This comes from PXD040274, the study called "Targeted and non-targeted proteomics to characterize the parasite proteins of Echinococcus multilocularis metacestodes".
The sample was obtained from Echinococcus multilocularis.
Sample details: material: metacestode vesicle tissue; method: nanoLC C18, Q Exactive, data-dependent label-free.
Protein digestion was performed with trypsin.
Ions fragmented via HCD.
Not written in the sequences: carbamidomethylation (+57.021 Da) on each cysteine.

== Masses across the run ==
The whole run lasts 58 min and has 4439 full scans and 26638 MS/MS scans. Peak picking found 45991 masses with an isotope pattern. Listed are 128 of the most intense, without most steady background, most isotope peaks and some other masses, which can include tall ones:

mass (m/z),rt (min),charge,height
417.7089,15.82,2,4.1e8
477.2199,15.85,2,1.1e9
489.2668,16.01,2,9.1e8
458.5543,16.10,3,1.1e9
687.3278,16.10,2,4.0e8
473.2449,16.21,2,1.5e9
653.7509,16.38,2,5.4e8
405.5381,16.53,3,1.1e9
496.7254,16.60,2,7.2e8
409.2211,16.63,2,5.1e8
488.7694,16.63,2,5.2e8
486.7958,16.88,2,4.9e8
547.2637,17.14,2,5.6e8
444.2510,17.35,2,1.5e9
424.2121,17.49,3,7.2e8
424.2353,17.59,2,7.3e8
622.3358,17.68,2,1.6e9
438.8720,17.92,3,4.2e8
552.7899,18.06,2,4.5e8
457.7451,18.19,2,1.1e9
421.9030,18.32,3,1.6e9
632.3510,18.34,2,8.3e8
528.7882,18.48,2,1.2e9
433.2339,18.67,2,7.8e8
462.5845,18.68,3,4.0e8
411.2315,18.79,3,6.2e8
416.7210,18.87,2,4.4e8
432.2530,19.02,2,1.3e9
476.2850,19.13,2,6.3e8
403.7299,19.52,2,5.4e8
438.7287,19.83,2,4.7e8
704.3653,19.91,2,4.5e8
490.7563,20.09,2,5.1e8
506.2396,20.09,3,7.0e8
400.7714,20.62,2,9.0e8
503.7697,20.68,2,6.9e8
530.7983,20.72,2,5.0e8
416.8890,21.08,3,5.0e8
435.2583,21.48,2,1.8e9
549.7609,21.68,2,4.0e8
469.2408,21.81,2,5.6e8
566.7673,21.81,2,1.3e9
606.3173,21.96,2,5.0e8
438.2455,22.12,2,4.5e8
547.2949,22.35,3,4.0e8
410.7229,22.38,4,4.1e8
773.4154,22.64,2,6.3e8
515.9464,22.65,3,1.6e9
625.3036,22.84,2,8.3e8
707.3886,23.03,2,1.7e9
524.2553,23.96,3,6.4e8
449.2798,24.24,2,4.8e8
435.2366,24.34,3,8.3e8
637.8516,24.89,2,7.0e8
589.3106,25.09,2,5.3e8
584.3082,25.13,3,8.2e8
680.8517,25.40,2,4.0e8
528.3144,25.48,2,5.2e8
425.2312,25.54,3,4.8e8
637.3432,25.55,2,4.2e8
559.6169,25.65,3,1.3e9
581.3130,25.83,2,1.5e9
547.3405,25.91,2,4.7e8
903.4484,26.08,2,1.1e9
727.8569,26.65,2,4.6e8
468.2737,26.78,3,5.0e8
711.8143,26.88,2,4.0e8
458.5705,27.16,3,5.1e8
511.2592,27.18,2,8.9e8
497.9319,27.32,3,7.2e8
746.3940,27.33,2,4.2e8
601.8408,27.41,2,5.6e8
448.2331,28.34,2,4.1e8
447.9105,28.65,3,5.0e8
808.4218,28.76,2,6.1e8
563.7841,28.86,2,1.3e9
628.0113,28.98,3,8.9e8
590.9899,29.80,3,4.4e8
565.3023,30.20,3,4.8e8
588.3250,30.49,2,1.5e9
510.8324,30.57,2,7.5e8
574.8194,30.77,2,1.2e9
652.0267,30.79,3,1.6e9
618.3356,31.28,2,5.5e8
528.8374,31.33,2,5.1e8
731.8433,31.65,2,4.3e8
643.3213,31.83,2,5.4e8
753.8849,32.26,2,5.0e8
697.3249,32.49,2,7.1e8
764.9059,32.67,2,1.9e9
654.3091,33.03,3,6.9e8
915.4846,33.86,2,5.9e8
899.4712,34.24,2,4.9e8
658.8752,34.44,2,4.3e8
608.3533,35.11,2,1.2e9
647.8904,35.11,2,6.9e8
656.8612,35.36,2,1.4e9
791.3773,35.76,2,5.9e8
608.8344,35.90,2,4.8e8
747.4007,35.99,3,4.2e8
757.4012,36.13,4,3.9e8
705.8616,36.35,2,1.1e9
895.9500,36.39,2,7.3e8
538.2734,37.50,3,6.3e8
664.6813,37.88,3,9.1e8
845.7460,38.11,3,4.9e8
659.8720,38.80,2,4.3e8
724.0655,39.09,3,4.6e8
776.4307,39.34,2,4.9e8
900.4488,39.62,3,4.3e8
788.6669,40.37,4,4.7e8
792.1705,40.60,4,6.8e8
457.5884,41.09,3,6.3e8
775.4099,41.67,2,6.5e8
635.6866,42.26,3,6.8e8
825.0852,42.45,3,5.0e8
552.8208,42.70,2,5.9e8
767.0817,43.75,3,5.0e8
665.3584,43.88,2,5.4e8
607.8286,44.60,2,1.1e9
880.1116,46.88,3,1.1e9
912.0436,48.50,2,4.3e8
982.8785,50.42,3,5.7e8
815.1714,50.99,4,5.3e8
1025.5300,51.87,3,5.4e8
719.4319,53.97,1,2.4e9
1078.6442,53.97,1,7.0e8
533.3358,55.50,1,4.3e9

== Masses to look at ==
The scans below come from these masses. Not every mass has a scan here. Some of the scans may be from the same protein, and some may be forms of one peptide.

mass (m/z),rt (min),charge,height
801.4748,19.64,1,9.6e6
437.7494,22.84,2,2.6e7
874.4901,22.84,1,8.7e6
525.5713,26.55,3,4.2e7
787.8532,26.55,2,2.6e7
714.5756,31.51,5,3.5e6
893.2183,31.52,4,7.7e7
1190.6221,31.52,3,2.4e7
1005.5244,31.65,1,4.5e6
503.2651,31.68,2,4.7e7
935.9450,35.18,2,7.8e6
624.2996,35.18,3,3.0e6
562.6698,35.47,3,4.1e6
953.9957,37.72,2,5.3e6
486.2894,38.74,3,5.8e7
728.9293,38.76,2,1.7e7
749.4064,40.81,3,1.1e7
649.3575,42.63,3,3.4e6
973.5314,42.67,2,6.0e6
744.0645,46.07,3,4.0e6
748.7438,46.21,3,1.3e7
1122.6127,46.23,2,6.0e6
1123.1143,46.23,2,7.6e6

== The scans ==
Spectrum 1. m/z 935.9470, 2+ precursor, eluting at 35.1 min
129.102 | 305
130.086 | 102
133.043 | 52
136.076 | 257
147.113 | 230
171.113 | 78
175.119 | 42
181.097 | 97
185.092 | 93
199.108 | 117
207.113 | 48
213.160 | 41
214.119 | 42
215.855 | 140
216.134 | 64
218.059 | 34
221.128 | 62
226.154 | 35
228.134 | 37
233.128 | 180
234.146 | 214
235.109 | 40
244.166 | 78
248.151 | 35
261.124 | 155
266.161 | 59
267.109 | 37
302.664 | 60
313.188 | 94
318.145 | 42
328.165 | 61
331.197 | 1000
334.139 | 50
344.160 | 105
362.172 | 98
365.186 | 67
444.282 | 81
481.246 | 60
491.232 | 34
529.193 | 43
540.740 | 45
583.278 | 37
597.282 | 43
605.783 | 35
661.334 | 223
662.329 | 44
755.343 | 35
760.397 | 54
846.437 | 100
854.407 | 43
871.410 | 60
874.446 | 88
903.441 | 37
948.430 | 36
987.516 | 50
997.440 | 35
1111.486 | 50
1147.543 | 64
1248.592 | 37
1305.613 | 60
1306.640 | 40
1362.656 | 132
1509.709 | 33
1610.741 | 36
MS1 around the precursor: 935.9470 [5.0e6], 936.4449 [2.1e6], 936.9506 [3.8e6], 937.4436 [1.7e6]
Best match: YPTFGGTCLNVGCIPSK - 99%
From: Dihydrolipoyl dehydrogenase (EmuJ_000870200, A0A068Y997)
Assignments: y1-H2O 129.10, y1-NH3 130.09, Imm-C(cam) 133.04, Imm-Y 136.08, y1 147.11, int PT-CO 171.11, int PT-H2O 181.10, int PS 185.09, int PT 199.11, int NV 214.12, y2-H2O 216.13, int GC 218.06, int LN 228.13, a2 233.13, y2 234.15, b2 261.12, y3-H2O 313.19, y3 331.20, b3-H2O 344.16, b3 362.17, y4 444.28, b4-H2O 491.23, y6 661.33, y7 760.40, y16 2+ 854.41, y8 874.45, y9 987.52, b9 997.44, b10 1111.49, y10 1147.54, y11 1248.59, y12 1305.61, y13 1362.66, y14 1509.71, y15 1610.74

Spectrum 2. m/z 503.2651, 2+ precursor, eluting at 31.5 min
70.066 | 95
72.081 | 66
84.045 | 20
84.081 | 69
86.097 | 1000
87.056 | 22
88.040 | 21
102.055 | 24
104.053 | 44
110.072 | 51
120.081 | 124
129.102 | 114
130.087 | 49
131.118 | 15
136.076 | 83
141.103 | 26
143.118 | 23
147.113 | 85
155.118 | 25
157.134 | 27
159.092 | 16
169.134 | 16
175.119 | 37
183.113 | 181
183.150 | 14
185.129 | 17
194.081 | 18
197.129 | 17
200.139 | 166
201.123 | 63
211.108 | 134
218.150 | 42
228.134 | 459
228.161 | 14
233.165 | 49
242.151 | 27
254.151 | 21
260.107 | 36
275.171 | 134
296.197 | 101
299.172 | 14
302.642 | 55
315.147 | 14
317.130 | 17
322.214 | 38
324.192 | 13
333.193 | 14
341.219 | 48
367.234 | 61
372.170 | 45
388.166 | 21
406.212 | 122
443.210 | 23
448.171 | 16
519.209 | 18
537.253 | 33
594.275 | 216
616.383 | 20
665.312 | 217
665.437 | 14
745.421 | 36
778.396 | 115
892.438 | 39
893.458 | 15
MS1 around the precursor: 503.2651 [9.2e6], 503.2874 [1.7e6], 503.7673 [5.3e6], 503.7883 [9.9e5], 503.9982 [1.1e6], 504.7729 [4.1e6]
Best match: LNLAGMMGAK - 99%
From: Dihydrolipoyl dehydrogenase (EmuJ_000870200, A0A068Y997)
Assignments: Imm-K-NH3 84.08, Imm-L/I 86.10, Imm-N 87.06, Imm-M 104.05, y1-H2O 129.10, y1-NH3 130.09, y1 147.11, int LA-CO 157.13, int LA 185.13, a2 200.14, y2-NH3 201.12, b2-NH3 211.11, y2 218.15, b2 228.13, int LAG 242.15, int AGM 260.11, y3 275.17, int NLA 299.17, b3-NH3 324.19, b3 341.22, y4 406.21, y5 537.25, y6 594.28, y7 665.31, y8 778.40, y9 892.44

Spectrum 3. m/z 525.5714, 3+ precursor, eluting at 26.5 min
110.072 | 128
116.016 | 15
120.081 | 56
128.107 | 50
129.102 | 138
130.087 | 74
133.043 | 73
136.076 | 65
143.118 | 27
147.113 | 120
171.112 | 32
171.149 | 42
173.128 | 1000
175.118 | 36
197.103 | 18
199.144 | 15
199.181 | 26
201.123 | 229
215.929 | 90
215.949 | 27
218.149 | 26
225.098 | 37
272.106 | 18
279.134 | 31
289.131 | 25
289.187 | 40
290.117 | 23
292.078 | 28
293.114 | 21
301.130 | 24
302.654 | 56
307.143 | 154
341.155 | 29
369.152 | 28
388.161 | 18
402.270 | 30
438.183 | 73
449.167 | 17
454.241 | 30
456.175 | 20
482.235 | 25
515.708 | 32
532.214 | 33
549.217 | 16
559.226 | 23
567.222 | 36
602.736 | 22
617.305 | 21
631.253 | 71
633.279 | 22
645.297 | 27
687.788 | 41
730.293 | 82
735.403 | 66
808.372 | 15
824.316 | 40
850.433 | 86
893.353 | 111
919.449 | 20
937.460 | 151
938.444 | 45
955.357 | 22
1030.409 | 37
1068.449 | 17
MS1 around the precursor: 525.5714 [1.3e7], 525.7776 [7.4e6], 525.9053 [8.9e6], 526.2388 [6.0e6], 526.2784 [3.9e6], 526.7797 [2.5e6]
Best match: SLLGSSHYYEMCK - 99%
From: Dihydrolipoyl dehydrogenase (EmuJ_000870200, A0A068Y997)
Assignments: Imm-H 110.07, y1-H2O 129.10, y1-NH3 130.09, Imm-C(cam) 133.04, Imm-Y 136.08, int LG-CO 143.12, y1 147.11, int LG 171.11, a2 173.13, int SH-CO 197.10, b2 201.12, int SH 225.10, y2-H2O 289.13, y2-NH3 290.12, int MC 292.08, int YE 293.11, int HY 301.13, y2 307.14, int GSSH 369.15, int SHY 388.16, y3 438.18, int YYE 456.18, y7 2+ 515.71, y4-H2O 549.22, y8 2+ 559.23, y4 567.22, y9 2+ 602.74, y10 2+ 631.25, y11 2+ 687.79, y5 730.29, y6 893.35, y7 1030.41
Probable co-eluting peptide: ISDGFELAAK (2+, m/z 525.78): y2 218.15, y3 289.19, y4 402.27, y7 735.40, y8 850.43, y9 937.46

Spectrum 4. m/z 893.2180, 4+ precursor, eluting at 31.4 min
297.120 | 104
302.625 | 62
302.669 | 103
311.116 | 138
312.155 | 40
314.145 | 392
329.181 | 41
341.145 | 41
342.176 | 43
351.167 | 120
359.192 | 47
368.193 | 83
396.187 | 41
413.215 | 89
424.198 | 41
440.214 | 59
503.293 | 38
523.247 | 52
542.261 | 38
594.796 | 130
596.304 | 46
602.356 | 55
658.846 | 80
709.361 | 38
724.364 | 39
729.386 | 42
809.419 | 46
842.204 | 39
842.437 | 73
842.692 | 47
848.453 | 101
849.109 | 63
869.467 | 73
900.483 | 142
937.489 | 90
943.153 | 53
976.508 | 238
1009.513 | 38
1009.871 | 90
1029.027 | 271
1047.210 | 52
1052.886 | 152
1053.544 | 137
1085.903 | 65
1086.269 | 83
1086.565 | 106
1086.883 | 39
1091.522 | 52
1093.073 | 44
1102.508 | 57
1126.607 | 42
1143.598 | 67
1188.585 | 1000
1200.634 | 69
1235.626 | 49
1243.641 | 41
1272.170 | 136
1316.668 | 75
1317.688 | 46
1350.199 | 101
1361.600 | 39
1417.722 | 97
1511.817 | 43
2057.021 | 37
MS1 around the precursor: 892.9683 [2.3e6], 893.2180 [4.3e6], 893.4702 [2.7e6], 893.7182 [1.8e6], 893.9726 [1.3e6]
Best match: ANQVESLQGVGSITKPNEVTVTKPDGSTEVINTR picked at isotope +1 - 98%
From: Dihydrolipoyl dehydrogenase (EmuJ_000870200, A0A068Y997)
Assignments: b3-NH3 297.12, b3 314.15, int SLQ 329.18, int PNE 341.15, int NQV 342.18, int GSIT 359.19, b4-NH3 396.19, b4 413.22, int PNEV 440.21, y4 503.29, b5 542.26, y11 2+ 594.80, y5 602.36, y12 2+ 658.85, y13 2+ 709.36, b7-H2O 724.36, y15 2+ 809.42, y24 3+ 848.45, y26 3+ 900.48, y27 3+ 943.15, y9 976.51, b10-NH3 1009.51, y29 3+ 1009.87, y19 2+ 1029.03, y30 3+ 1052.89, y31 3+ 1085.90, y10 1091.52, y20 2+ 1093.07, y21 2+ 1143.60, y11 1188.59, y23 2+ 1243.64, y24 2+ 1272.17, y12 1316.67, y26 2+ 1350.20, y13 1417.72, y19 2057.02

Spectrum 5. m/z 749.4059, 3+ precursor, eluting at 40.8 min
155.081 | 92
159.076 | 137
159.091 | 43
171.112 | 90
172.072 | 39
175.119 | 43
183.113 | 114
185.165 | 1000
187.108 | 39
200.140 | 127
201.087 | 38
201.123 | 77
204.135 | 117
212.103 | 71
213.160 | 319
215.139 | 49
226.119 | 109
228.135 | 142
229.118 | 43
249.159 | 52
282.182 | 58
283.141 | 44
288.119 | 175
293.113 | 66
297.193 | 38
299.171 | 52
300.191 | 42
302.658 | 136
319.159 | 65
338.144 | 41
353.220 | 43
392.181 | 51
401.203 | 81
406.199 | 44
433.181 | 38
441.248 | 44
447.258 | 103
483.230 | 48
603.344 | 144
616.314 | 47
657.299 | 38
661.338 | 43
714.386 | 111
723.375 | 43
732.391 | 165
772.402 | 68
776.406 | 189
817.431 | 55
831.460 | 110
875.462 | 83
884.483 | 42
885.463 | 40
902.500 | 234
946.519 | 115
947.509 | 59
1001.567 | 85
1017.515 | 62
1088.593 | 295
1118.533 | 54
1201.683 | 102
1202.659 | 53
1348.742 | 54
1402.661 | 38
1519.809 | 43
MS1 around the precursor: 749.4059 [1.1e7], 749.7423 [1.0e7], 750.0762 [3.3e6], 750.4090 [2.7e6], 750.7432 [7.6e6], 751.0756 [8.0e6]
Best match: VISAELNGNFISVAVEGVKDGK - 99%
From: Dihydrolipoyl dehydrogenase (EmuJ_000870200, A0A068Y997)
Assignments: int SA 159.08, int VA 171.11, int NG 172.07, int IS-H2O 183.11, a2 185.17, y2-NH3 187.11, int LN-CO 200.14, int AE 201.09, int IS 201.12, y2 204.14, b2 213.16, int LN 228.14, int VE 229.12, b3-H2O 282.18, int SAE 288.12, b3 300.19, y3 319.16, b4-H2O 353.22, int ISAE 401.20, int NGNF 433.18, y4 447.26, y6 603.34, y7-H2O 714.39, y14-NH3 2+ 723.38, y7 732.39, y16 2+ 817.43, y8 831.46, y9-H2O 884.48, y9-NH3 885.46, y9 902.50, y10 1001.57, y20 2+ 1017.52, y11 1088.59, y12 1201.68, y13 1348.74, y15 1519.81

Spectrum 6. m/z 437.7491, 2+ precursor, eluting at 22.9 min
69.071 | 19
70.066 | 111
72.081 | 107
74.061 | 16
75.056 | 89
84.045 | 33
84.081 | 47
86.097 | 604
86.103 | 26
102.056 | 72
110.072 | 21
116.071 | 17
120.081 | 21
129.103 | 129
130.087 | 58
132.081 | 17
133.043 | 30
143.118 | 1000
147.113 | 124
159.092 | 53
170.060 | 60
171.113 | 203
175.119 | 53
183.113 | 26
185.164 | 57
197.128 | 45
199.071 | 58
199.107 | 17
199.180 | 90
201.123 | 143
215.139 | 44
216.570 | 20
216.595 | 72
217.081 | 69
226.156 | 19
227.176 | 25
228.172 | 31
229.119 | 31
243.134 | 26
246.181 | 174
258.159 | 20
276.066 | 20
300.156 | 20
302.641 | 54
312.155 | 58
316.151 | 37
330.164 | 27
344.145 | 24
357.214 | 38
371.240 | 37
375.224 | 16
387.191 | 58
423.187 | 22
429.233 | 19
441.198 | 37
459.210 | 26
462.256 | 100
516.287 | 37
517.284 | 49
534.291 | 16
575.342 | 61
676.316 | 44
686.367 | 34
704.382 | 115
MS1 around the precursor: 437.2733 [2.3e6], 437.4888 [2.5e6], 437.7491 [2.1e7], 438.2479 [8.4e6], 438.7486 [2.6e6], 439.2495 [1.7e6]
Best match: GIELSEVK - 99%
From: Dihydrolipoyl dehydrogenase (EmuJ_000870200, A0A068Y997)
Assignments: Imm-V 72.08, Imm-E-H2O 84.05, Imm-K-NH3 84.08, Imm-L/I 86.10, Imm-E 102.06, y1-H2O 129.10, y1-NH3 130.09, a2 143.12, y1 147.11, b2 171.11, int LS-H2O 183.11, int SE-H2O 199.07, int LS 201.12, int IE-CO 215.14, int SE 217.08, y2-H2O 228.17, int EV 229.12, int IE 243.13, y2 246.18, b3 300.16, int ELS-H2O 312.16, int SEV 316.15, int ELS 330.16, y3-H2O 357.21, y3 375.22, precursor-NH3 2+ 429.23, int ELSE 459.21, y4 462.26, y5 575.34, y6-H2O 686.37, y6 704.38

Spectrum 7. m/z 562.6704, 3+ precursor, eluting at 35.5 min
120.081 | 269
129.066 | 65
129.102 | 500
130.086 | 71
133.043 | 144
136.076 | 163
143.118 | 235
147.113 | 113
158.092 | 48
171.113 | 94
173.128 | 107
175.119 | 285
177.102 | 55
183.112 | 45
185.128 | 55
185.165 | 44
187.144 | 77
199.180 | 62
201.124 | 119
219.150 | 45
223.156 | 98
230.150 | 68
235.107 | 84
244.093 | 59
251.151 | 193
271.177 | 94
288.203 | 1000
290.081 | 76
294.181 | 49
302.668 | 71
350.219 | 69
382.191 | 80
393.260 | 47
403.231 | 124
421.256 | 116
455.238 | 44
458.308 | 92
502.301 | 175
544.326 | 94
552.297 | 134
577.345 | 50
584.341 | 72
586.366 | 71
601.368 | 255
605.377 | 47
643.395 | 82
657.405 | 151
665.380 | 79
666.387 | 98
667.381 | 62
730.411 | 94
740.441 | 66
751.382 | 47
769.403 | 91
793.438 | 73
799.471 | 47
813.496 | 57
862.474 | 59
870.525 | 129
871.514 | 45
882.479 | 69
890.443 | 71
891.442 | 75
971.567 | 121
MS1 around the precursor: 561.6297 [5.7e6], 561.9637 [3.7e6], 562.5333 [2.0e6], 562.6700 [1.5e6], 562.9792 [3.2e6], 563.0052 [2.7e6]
Best match: TKTVATLTGGIVHLFK - 99%
From: Dihydrolipoyl dehydrogenase (EmuJ_000870200, A0A068Y997)
Assignments: Imm-F 120.08, y1-H2O 129.10, y1-NH3 130.09, y1 147.11, b2 230.15, b5 2+ 251.15, y2 294.18, y4 544.33, b6-H2O 584.34, y5 643.40, b8-NH3 799.47, y7 813.50, y8 870.53, y9 971.57
Probable co-eluting peptide: AVLHMLQCEVVDLR (3+, m/z 561.63): b2 171.11, y1 175.12, y2 288.20, y3 403.23, b4 421.26, y4 502.30, b5 552.30, y5 601.37, b6 665.38, y6 730.41, b7 793.44, y7 890.44

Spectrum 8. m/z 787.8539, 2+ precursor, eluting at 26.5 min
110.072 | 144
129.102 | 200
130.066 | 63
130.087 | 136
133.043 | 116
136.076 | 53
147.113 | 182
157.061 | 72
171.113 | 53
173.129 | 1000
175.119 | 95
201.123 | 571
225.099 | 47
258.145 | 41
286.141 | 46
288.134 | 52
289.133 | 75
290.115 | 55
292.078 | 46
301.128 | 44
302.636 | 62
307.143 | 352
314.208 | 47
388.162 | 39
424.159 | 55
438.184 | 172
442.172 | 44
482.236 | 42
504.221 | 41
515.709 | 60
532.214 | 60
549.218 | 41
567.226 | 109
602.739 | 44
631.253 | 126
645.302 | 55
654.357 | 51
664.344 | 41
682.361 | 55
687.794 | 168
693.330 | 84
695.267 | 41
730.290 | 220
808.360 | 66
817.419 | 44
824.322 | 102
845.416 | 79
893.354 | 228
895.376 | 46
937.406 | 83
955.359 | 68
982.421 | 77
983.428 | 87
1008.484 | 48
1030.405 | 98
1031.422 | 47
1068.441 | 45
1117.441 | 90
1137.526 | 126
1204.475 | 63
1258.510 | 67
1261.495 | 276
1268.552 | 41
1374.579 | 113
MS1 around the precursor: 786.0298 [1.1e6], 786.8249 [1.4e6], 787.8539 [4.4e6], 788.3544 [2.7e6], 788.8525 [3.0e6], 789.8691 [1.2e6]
The same neutral mass as scan 3, in a different charge state and at about the same time. The peaks in common include scan 3's y4, y5, y6, y7, y7 2+, y9 2+, y10 2+ and y11 2+.
Best match: SLLGSSHYYEMCK - 99%
From: Dihydrolipoyl dehydrogenase (EmuJ_000870200, A0A068Y997)
Assignments: Imm-H 110.07, y1-H2O 129.10, y1-NH3 130.09, Imm-C(cam) 133.04, Imm-Y 136.08, y1 147.11, int LG 171.11, a2 173.13, b2 201.12, int SH 225.10, int LGS 258.15, y2-H2O 289.13, y2-NH3 290.12, int MC 292.08, int HY 301.13, y2 307.14, b3 314.21, int SHY 388.16, y3 438.18, y7 2+ 515.71, y4-H2O 549.22, y4 567.23, y9 2+ 602.74, y10 2+ 631.25, b7-H2O 664.34, y11 2+ 687.79, y5 730.29, a8 817.42, b8 845.42, y6 893.35, b9 1008.48, y7 1030.41, y8 1117.44, b10 1137.53, y9 1204.48, y10 1261.50, b11 1268.55, y11 1374.58

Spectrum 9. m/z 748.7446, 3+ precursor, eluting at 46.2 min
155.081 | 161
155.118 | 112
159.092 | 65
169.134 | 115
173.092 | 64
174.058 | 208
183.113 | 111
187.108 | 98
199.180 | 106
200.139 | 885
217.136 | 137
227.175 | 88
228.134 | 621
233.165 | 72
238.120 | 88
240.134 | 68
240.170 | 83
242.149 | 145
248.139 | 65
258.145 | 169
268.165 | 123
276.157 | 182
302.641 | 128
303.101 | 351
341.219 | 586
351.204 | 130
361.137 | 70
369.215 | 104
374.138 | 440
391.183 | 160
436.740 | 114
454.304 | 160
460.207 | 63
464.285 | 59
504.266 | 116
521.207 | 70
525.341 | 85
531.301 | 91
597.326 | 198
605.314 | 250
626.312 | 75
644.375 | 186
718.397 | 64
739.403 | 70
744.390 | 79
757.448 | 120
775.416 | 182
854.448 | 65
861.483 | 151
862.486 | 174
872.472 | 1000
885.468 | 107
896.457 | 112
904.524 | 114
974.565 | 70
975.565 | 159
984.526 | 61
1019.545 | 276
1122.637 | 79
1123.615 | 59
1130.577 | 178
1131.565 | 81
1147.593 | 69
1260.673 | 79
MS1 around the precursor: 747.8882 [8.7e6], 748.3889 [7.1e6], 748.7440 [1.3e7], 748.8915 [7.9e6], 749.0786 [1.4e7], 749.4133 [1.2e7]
Best match: NILIATGSDVIQFPGITIDEK - 99%
From: Dihydrolipoyl dehydrogenase (EmuJ_000870200, A0A068Y997)
Assignments: int PG 155.08, int AT 173.09, int IL-CO 199.18, a2 200.14, int IL 227.18, b2 228.13, int IQ 242.15, y2-H2O 258.15, int PGI 268.17, y2 276.16, b3 341.22, int TGSD 361.14, int PGIT 369.22, y3 391.18, y8 2+ 436.74, b4 454.30, y4 504.27, b5 525.34, int PGITID 597.33, y5 605.31, y6 718.40, y7 775.42, y8 872.47, b9 885.47, b10 984.53, y9 1019.55, y10-NH3 1130.58, y10 1147.59, y11 1260.67

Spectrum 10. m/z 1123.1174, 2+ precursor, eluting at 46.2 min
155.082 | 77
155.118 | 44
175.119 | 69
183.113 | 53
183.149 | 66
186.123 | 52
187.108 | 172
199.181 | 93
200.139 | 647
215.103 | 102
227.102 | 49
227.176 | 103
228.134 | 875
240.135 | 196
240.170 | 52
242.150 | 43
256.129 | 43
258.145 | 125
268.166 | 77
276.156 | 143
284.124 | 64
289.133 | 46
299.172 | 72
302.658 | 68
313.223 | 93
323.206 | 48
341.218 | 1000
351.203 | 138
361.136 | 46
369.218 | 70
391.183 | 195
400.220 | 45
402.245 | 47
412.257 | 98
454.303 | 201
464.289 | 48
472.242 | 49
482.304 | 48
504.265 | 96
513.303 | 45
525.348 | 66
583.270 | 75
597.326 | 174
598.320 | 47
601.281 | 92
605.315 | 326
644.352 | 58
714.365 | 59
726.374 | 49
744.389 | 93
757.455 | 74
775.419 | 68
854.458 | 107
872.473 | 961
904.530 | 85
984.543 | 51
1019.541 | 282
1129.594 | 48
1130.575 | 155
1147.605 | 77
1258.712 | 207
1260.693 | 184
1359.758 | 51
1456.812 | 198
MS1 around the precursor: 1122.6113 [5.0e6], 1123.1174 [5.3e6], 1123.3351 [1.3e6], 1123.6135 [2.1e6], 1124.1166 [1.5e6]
Best match: NILIATGSDVIQFPGITIDEK picked at isotope +1 - 99%
From: Dihydrolipoyl dehydrogenase (EmuJ_000870200, A0A068Y997)
Assignments: int PG 155.08, int DV-CO 187.11, int IL-CO 199.18, a2 200.14, int DV 215.10, int IL 227.18, b2 228.13, int IQ 242.15, y2-H2O 258.15, int PGI 268.17, y2 276.16, a3 313.22, b3-H2O 323.21, b3 341.22, int TGSD 361.14, y3 391.18, b4 454.30, y4 504.27, int PGITID 597.33, y5 605.32, y7 775.42, y8-H2O 854.46, y8 872.47, b10 984.54, y9 1019.54, y10-H2O 1129.59, y10-NH3 1130.58, y10 1147.61, y11 1260.69, y12 1359.76

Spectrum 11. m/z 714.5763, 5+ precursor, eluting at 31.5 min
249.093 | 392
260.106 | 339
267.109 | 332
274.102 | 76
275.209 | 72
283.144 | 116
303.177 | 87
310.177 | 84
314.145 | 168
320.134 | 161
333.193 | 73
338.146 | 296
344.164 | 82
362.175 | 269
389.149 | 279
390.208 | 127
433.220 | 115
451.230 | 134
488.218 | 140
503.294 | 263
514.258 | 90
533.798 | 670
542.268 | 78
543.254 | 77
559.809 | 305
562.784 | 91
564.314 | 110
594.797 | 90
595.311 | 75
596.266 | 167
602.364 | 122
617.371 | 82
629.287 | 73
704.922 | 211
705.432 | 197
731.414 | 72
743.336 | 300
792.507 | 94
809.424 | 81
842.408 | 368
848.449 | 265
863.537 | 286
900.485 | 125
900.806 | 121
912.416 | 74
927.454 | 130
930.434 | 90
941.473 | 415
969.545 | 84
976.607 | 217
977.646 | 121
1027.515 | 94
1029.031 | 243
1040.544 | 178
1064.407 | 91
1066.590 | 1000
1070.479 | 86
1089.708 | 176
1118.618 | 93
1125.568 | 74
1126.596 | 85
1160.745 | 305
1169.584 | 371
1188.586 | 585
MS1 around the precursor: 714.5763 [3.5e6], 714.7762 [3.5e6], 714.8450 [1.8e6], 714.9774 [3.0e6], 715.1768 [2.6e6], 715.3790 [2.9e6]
Best match: ANQVESLQGVGSITKPNEVTVTKPDGSTEVINTR - 90%
From: Dihydrolipoyl dehydrogenase (EmuJ_000870200, A0A068Y997)
Assignments: b3 314.15, y3 390.21, y4 503.29, y11 2+ 594.80, y5 602.36, b6 629.29, y6 731.41, y15 2+ 809.42, y24 3+ 848.45, y26 3+ 900.49, b9 927.45, y19 2+ 1029.03, y11 1188.59
Probable co-eluting peptide: MQEVVVFGNDYK (2+, m/z 714.85): b2 260.11, y2 310.18, b3 389.15, b4 488.22, y5 596.27, y6 743.34, y7 842.41, y8 941.47, y9 1040.54, y10 1169.58

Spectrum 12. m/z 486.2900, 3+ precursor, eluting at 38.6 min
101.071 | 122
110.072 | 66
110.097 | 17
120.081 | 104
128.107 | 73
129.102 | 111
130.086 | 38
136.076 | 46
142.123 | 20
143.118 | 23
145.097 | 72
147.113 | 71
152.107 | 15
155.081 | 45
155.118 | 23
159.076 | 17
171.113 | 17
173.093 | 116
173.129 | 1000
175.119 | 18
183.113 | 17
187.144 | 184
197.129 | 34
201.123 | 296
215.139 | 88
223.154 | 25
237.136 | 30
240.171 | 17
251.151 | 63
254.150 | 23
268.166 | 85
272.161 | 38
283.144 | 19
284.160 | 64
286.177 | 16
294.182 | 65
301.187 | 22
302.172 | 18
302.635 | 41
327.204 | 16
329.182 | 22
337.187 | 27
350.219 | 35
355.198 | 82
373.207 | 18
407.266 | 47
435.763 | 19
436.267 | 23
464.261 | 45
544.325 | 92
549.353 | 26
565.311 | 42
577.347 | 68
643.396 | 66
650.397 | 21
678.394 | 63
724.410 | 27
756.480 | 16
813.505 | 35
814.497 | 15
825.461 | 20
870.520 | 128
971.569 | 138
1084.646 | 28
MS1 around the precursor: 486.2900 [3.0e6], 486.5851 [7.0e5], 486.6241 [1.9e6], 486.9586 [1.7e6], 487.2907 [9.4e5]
Relative to scan 7, the neutral mass is about 229.14 Da lighter. Shared peaks include that scan's y1, y2, y4, y5, y7, y8 and y9.
Best match: TVATLTGGIVHLFK - 99%
From: Dihydrolipoyl dehydrogenase (EmuJ_000870200, A0A068Y997)
Assignments: Imm-H 110.07, Imm-F 120.08, y1-H2O 129.10, y1-NH3 130.09, int VA-CO 143.12, int AT-CO 145.10, y1 147.11, int AT-H2O 155.08, int TG 159.08, int VA 171.11, int AT 173.09, a2 173.13, b2-H2O 183.11, int TL-CO 187.14, int TL-H2O 197.13, b2 201.12, int TL 215.14, int HL-CO 223.15, int VH 237.14, int HL 251.15, b3-H2O 254.15, int ATL-H2O 268.17, b3 272.16, int ATL 286.18, y2 294.18, int GGIV 327.20, int LTGG 329.18, int IVH 350.22, b4-H2O 355.20, b4 373.21, y3 407.27, y8 2+ 435.76, y4 544.33, y5 643.40, y6 756.48, y7 813.51, y8 870.52, y9 971.57, y10 1084.65

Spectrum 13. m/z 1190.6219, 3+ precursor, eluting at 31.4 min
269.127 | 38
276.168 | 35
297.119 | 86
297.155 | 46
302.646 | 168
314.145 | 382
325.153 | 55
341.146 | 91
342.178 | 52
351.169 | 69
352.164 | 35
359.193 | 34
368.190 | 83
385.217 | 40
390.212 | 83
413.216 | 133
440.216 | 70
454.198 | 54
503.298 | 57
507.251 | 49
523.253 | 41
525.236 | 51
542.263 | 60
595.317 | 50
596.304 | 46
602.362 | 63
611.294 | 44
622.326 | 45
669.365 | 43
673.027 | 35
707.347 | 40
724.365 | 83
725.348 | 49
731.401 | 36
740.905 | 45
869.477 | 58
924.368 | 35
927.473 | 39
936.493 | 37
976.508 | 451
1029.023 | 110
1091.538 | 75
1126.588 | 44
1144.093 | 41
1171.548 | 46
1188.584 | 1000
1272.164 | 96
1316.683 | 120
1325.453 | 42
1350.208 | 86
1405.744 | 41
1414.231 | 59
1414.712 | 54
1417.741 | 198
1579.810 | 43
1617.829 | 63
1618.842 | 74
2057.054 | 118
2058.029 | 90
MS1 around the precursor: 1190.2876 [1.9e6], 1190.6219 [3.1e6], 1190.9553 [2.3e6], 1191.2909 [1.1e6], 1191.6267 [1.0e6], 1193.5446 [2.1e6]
Best match: ANQVESLQGVGSITKPNEVTVTKPDGSTEVINTR picked at isotope +1 - 98%
From: Dihydrolipoyl dehydrogenase (EmuJ_000870200, A0A068Y997)
Assignments: y2 276.17, b3-NH3 297.12, b3 314.15, int PNE 341.15, int NQV 342.18, int GSIT 359.19, a4 385.22, y3 390.21, b4 413.22, int PNEV 440.22, y4 503.30, b5-NH3 525.24, b5 542.26, y5 602.36, b7-H2O 724.37, b7-NH3 725.35, y6 731.40, y9 976.51, y19 2+ 1029.02, y10 1091.54, y11-NH3 1171.55, y11 1188.58, y24 2+ 1272.16, y12 1316.68, y26 2+ 1350.21, y27-NH3 2+ 1405.74, y27 2+ 1414.23, y13 1417.74, y15 1617.83, y15 iso1 1618.84, y19 2057.05

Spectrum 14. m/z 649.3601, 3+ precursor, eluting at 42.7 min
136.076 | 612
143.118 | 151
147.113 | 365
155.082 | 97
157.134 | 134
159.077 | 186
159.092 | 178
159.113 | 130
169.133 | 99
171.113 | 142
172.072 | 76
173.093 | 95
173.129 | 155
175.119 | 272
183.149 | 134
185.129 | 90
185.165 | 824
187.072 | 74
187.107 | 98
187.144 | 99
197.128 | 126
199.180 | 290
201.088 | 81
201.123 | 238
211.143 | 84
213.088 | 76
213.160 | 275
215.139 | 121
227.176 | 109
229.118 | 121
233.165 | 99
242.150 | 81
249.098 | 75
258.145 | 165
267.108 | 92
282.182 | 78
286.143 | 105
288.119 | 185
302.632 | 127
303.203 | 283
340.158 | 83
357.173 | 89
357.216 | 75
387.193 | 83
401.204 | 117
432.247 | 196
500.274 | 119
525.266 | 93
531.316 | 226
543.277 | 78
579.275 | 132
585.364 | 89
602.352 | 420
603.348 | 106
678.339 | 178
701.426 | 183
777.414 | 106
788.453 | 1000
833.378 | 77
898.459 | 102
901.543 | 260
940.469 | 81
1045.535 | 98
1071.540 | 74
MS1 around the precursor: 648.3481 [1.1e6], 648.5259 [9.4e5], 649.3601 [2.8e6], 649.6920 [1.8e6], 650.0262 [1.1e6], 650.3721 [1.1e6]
Relative to scan 5, this peptide measures about 300.14 Da lighter. Recurring here: that scan's b2. Shifted by that mass: that scan's y6 to 303.20 (y3 here), y7 to 432.25 (y4 here), y8 to 531.32 (y5 here), y9 to 602.35 (y6 here), y10 to 701.43 (y7 here).
Best match: VISAELNGNFISVAVEGVK - 99%
From: Dihydrolipoyl dehydrogenase (EmuJ_000870200, A0A068Y997)
Assignments: int VA-CO 143.12, y1 147.11, int SA 159.08, int SV-CO 159.11, int VA 171.11, int NG 172.07, int AE-CO 173.09, int IS-CO 173.13, a2 185.17, int EG 187.07, int SV 187.11, int AE 201.09, int IS 201.12, b2 213.16, int VE 229.12, int SVA 258.15, b3-H2O 282.18, int VEG 286.14, int SAE 288.12, y3 303.20, int SVAV 357.22, int ISAE 401.20, y4 432.25, b5 500.27, y5 531.32, y6 602.35, y7 701.43, y8 788.45, b9 898.46, y9 901.54, b10 1045.54

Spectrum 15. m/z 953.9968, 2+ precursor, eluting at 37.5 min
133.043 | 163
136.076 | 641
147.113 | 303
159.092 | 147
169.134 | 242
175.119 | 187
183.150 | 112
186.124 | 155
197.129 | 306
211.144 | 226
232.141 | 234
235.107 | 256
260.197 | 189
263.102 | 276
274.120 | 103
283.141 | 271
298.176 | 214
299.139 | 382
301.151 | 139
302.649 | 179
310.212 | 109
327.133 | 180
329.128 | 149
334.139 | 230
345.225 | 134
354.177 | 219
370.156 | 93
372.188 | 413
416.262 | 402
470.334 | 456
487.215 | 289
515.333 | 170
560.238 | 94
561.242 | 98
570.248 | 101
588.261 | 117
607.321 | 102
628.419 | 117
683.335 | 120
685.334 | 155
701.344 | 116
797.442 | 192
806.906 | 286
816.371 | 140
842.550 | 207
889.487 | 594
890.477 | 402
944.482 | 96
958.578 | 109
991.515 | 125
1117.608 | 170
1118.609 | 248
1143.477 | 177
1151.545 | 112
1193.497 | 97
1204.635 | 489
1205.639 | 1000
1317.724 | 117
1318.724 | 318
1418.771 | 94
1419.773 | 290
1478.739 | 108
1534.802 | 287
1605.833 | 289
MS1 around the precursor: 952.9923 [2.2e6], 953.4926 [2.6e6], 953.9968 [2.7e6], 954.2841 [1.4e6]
Best match: DGKADTISCDTLLVAIGR picked at isotope +2 - 99%
From: Dihydrolipoyl dehydrogenase (EmuJ_000870200, A0A068Y997)
Assignments: Imm-C(cam) 133.04, y1 175.12, y2 232.14, b3-H2O 283.14, b3 301.15, y3 345.23, b4-H2O 354.18, b4 372.19, y4 416.26, b5 487.22, y5 515.33, b6-H2O 570.25, b6 588.26, y6 628.42, b7-H2O 683.34, b7 701.34, y8 842.55, precursor-NH3 2+ 944.48, y10 1117.61, y10 iso1 1118.61, y11 1204.64, y11 iso1 1205.64, y12 1317.72, y12 iso1 1318.72, y13 1418.77, y13 iso1 1419.77

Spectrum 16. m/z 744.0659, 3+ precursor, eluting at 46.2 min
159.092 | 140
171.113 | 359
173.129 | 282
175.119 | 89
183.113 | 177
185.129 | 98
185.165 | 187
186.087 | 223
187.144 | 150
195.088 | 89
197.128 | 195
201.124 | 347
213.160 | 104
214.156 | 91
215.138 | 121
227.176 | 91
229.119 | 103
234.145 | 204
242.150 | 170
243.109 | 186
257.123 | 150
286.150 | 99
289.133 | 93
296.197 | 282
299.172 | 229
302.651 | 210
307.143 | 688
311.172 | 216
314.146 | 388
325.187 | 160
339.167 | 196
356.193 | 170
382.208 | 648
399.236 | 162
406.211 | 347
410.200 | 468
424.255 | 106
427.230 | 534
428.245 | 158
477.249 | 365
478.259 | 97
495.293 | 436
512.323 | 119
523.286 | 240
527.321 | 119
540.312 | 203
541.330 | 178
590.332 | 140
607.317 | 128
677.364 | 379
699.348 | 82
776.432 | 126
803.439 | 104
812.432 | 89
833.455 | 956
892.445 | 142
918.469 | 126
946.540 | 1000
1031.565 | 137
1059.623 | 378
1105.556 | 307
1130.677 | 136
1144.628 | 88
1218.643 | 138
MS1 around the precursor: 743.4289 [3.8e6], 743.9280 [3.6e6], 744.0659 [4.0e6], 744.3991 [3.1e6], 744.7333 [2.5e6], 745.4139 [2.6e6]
Best match: VTIVEYLGHIGGVGIDMEISK - 90%
From: Dihydrolipoyl dehydrogenase (EmuJ_000870200, A0A068Y997)
Assignments: a2 173.13, b2-H2O 183.11, b2 201.12, y2 234.15, b3-H2O 296.20, y5 607.32, b16-H2O 2+ 803.44, b16 2+ 812.43, y8 892.45, y11 1105.56, y12 1218.64
Probable co-eluting peptide: LGANAILGVSLAVCK (2+, m/z 743.43): b2 171.11, b3 242.15, y2 307.14, b4 356.19, y3 406.21, b5 427.23, y4 477.25, b6 540.31, y5 590.33, y6 677.36, y7 776.43, y8 833.46, y9 946.54, y10 1059.62

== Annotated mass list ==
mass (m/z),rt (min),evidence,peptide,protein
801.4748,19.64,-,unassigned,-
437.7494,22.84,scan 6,GIELSEVK,Dihydrolipoyl dehydrogenase (A0A068Y997)
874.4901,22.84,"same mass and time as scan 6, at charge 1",GIELSEVK,Dihydrolipoyl dehydrogenase (A0A068Y997)
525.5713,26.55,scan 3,SLLGSSHYYEMCK,Dihydrolipoyl dehydrogenase (A0A068Y997)
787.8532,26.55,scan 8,SLLGSSHYYEMCK,Dihydrolipoyl dehydrogenase (A0A068Y997)
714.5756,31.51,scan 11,ANQVESLQGVGSITKPNEVTVTKPDGSTEVINTR,Dihydrolipoyl dehydrogenase (A0A068Y997)
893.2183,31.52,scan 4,ANQVESLQGVGSITKPNEVTVTKPDGSTEVINTR picked at isotope +1,Dihydrolipoyl dehydrogenase (A0A068Y997)
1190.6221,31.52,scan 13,ANQVESLQGVGSITKPNEVTVTKPDGSTEVINTR picked at isotope +1,Dihydrolipoyl dehydrogenase (A0A068Y997)
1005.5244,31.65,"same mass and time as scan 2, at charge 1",LNLAGMMGAK,Dihydrolipoyl dehydrogenase (A0A068Y997)
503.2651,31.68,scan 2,LNLAGMMGAK,Dihydrolipoyl dehydrogenase (A0A068Y997)
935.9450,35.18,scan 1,YPTFGGTCLNVGCIPSK,Dihydrolipoyl dehydrogenase (A0A068Y997)
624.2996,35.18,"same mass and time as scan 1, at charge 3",YPTFGGTCLNVGCIPSK,Dihydrolipoyl dehydrogenase (A0A068Y997)
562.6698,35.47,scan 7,TKTVATLTGGIVHLFK,Dihydrolipoyl dehydrogenase (A0A068Y997)
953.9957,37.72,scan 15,DGKADTISCDTLLVAIGR picked at isotope +2,Dihydrolipoyl dehydrogenase (A0A068Y997)
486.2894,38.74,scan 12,TVATLTGGIVHLFK,Dihydrolipoyl dehydrogenase (A0A068Y997)
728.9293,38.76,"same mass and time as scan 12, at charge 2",TVATLTGGIVHLFK,Dihydrolipoyl dehydrogenase (A0A068Y997)
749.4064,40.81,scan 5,VISAELNGNFISVAVEGVKDGK,Dihydrolipoyl dehydrogenase (A0A068Y997)
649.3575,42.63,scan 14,VISAELNGNFISVAVEGVK,Dihydrolipoyl dehydrogenase (A0A068Y997)
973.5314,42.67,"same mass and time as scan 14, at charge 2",VISAELNGNFISVAVEGVK,Dihydrolipoyl dehydrogenase (A0A068Y997)
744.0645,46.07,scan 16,VTIVEYLGHIGGVGIDMEISK,Dihydrolipoyl dehydrogenase (A0A068Y997)
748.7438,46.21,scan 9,NILIATGSDVIQFPGITIDEK,Dihydrolipoyl dehydrogenase (A0A068Y997)
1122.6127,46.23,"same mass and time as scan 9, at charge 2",NILIATGSDVIQFPGITIDEK,Dihydrolipoyl dehydrogenase (A0A068Y997)
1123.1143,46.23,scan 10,NILIATGSDVIQFPGITIDEK picked at isotope +1,Dihydrolipoyl dehydrogenase (A0A068Y997)

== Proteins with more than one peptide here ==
- Scans 1, 2, 3, 4, 5, 6, 7, 8, 9, 10, 11, 12, 13, 14, 15 and 16: 12 peptides of Dihydrolipoyl dehydrogenase (EmuJ_000870200, A0A068Y997). These scans cover residues 59-88, 96-184, 225-245 and 264-300 of its 494 residues.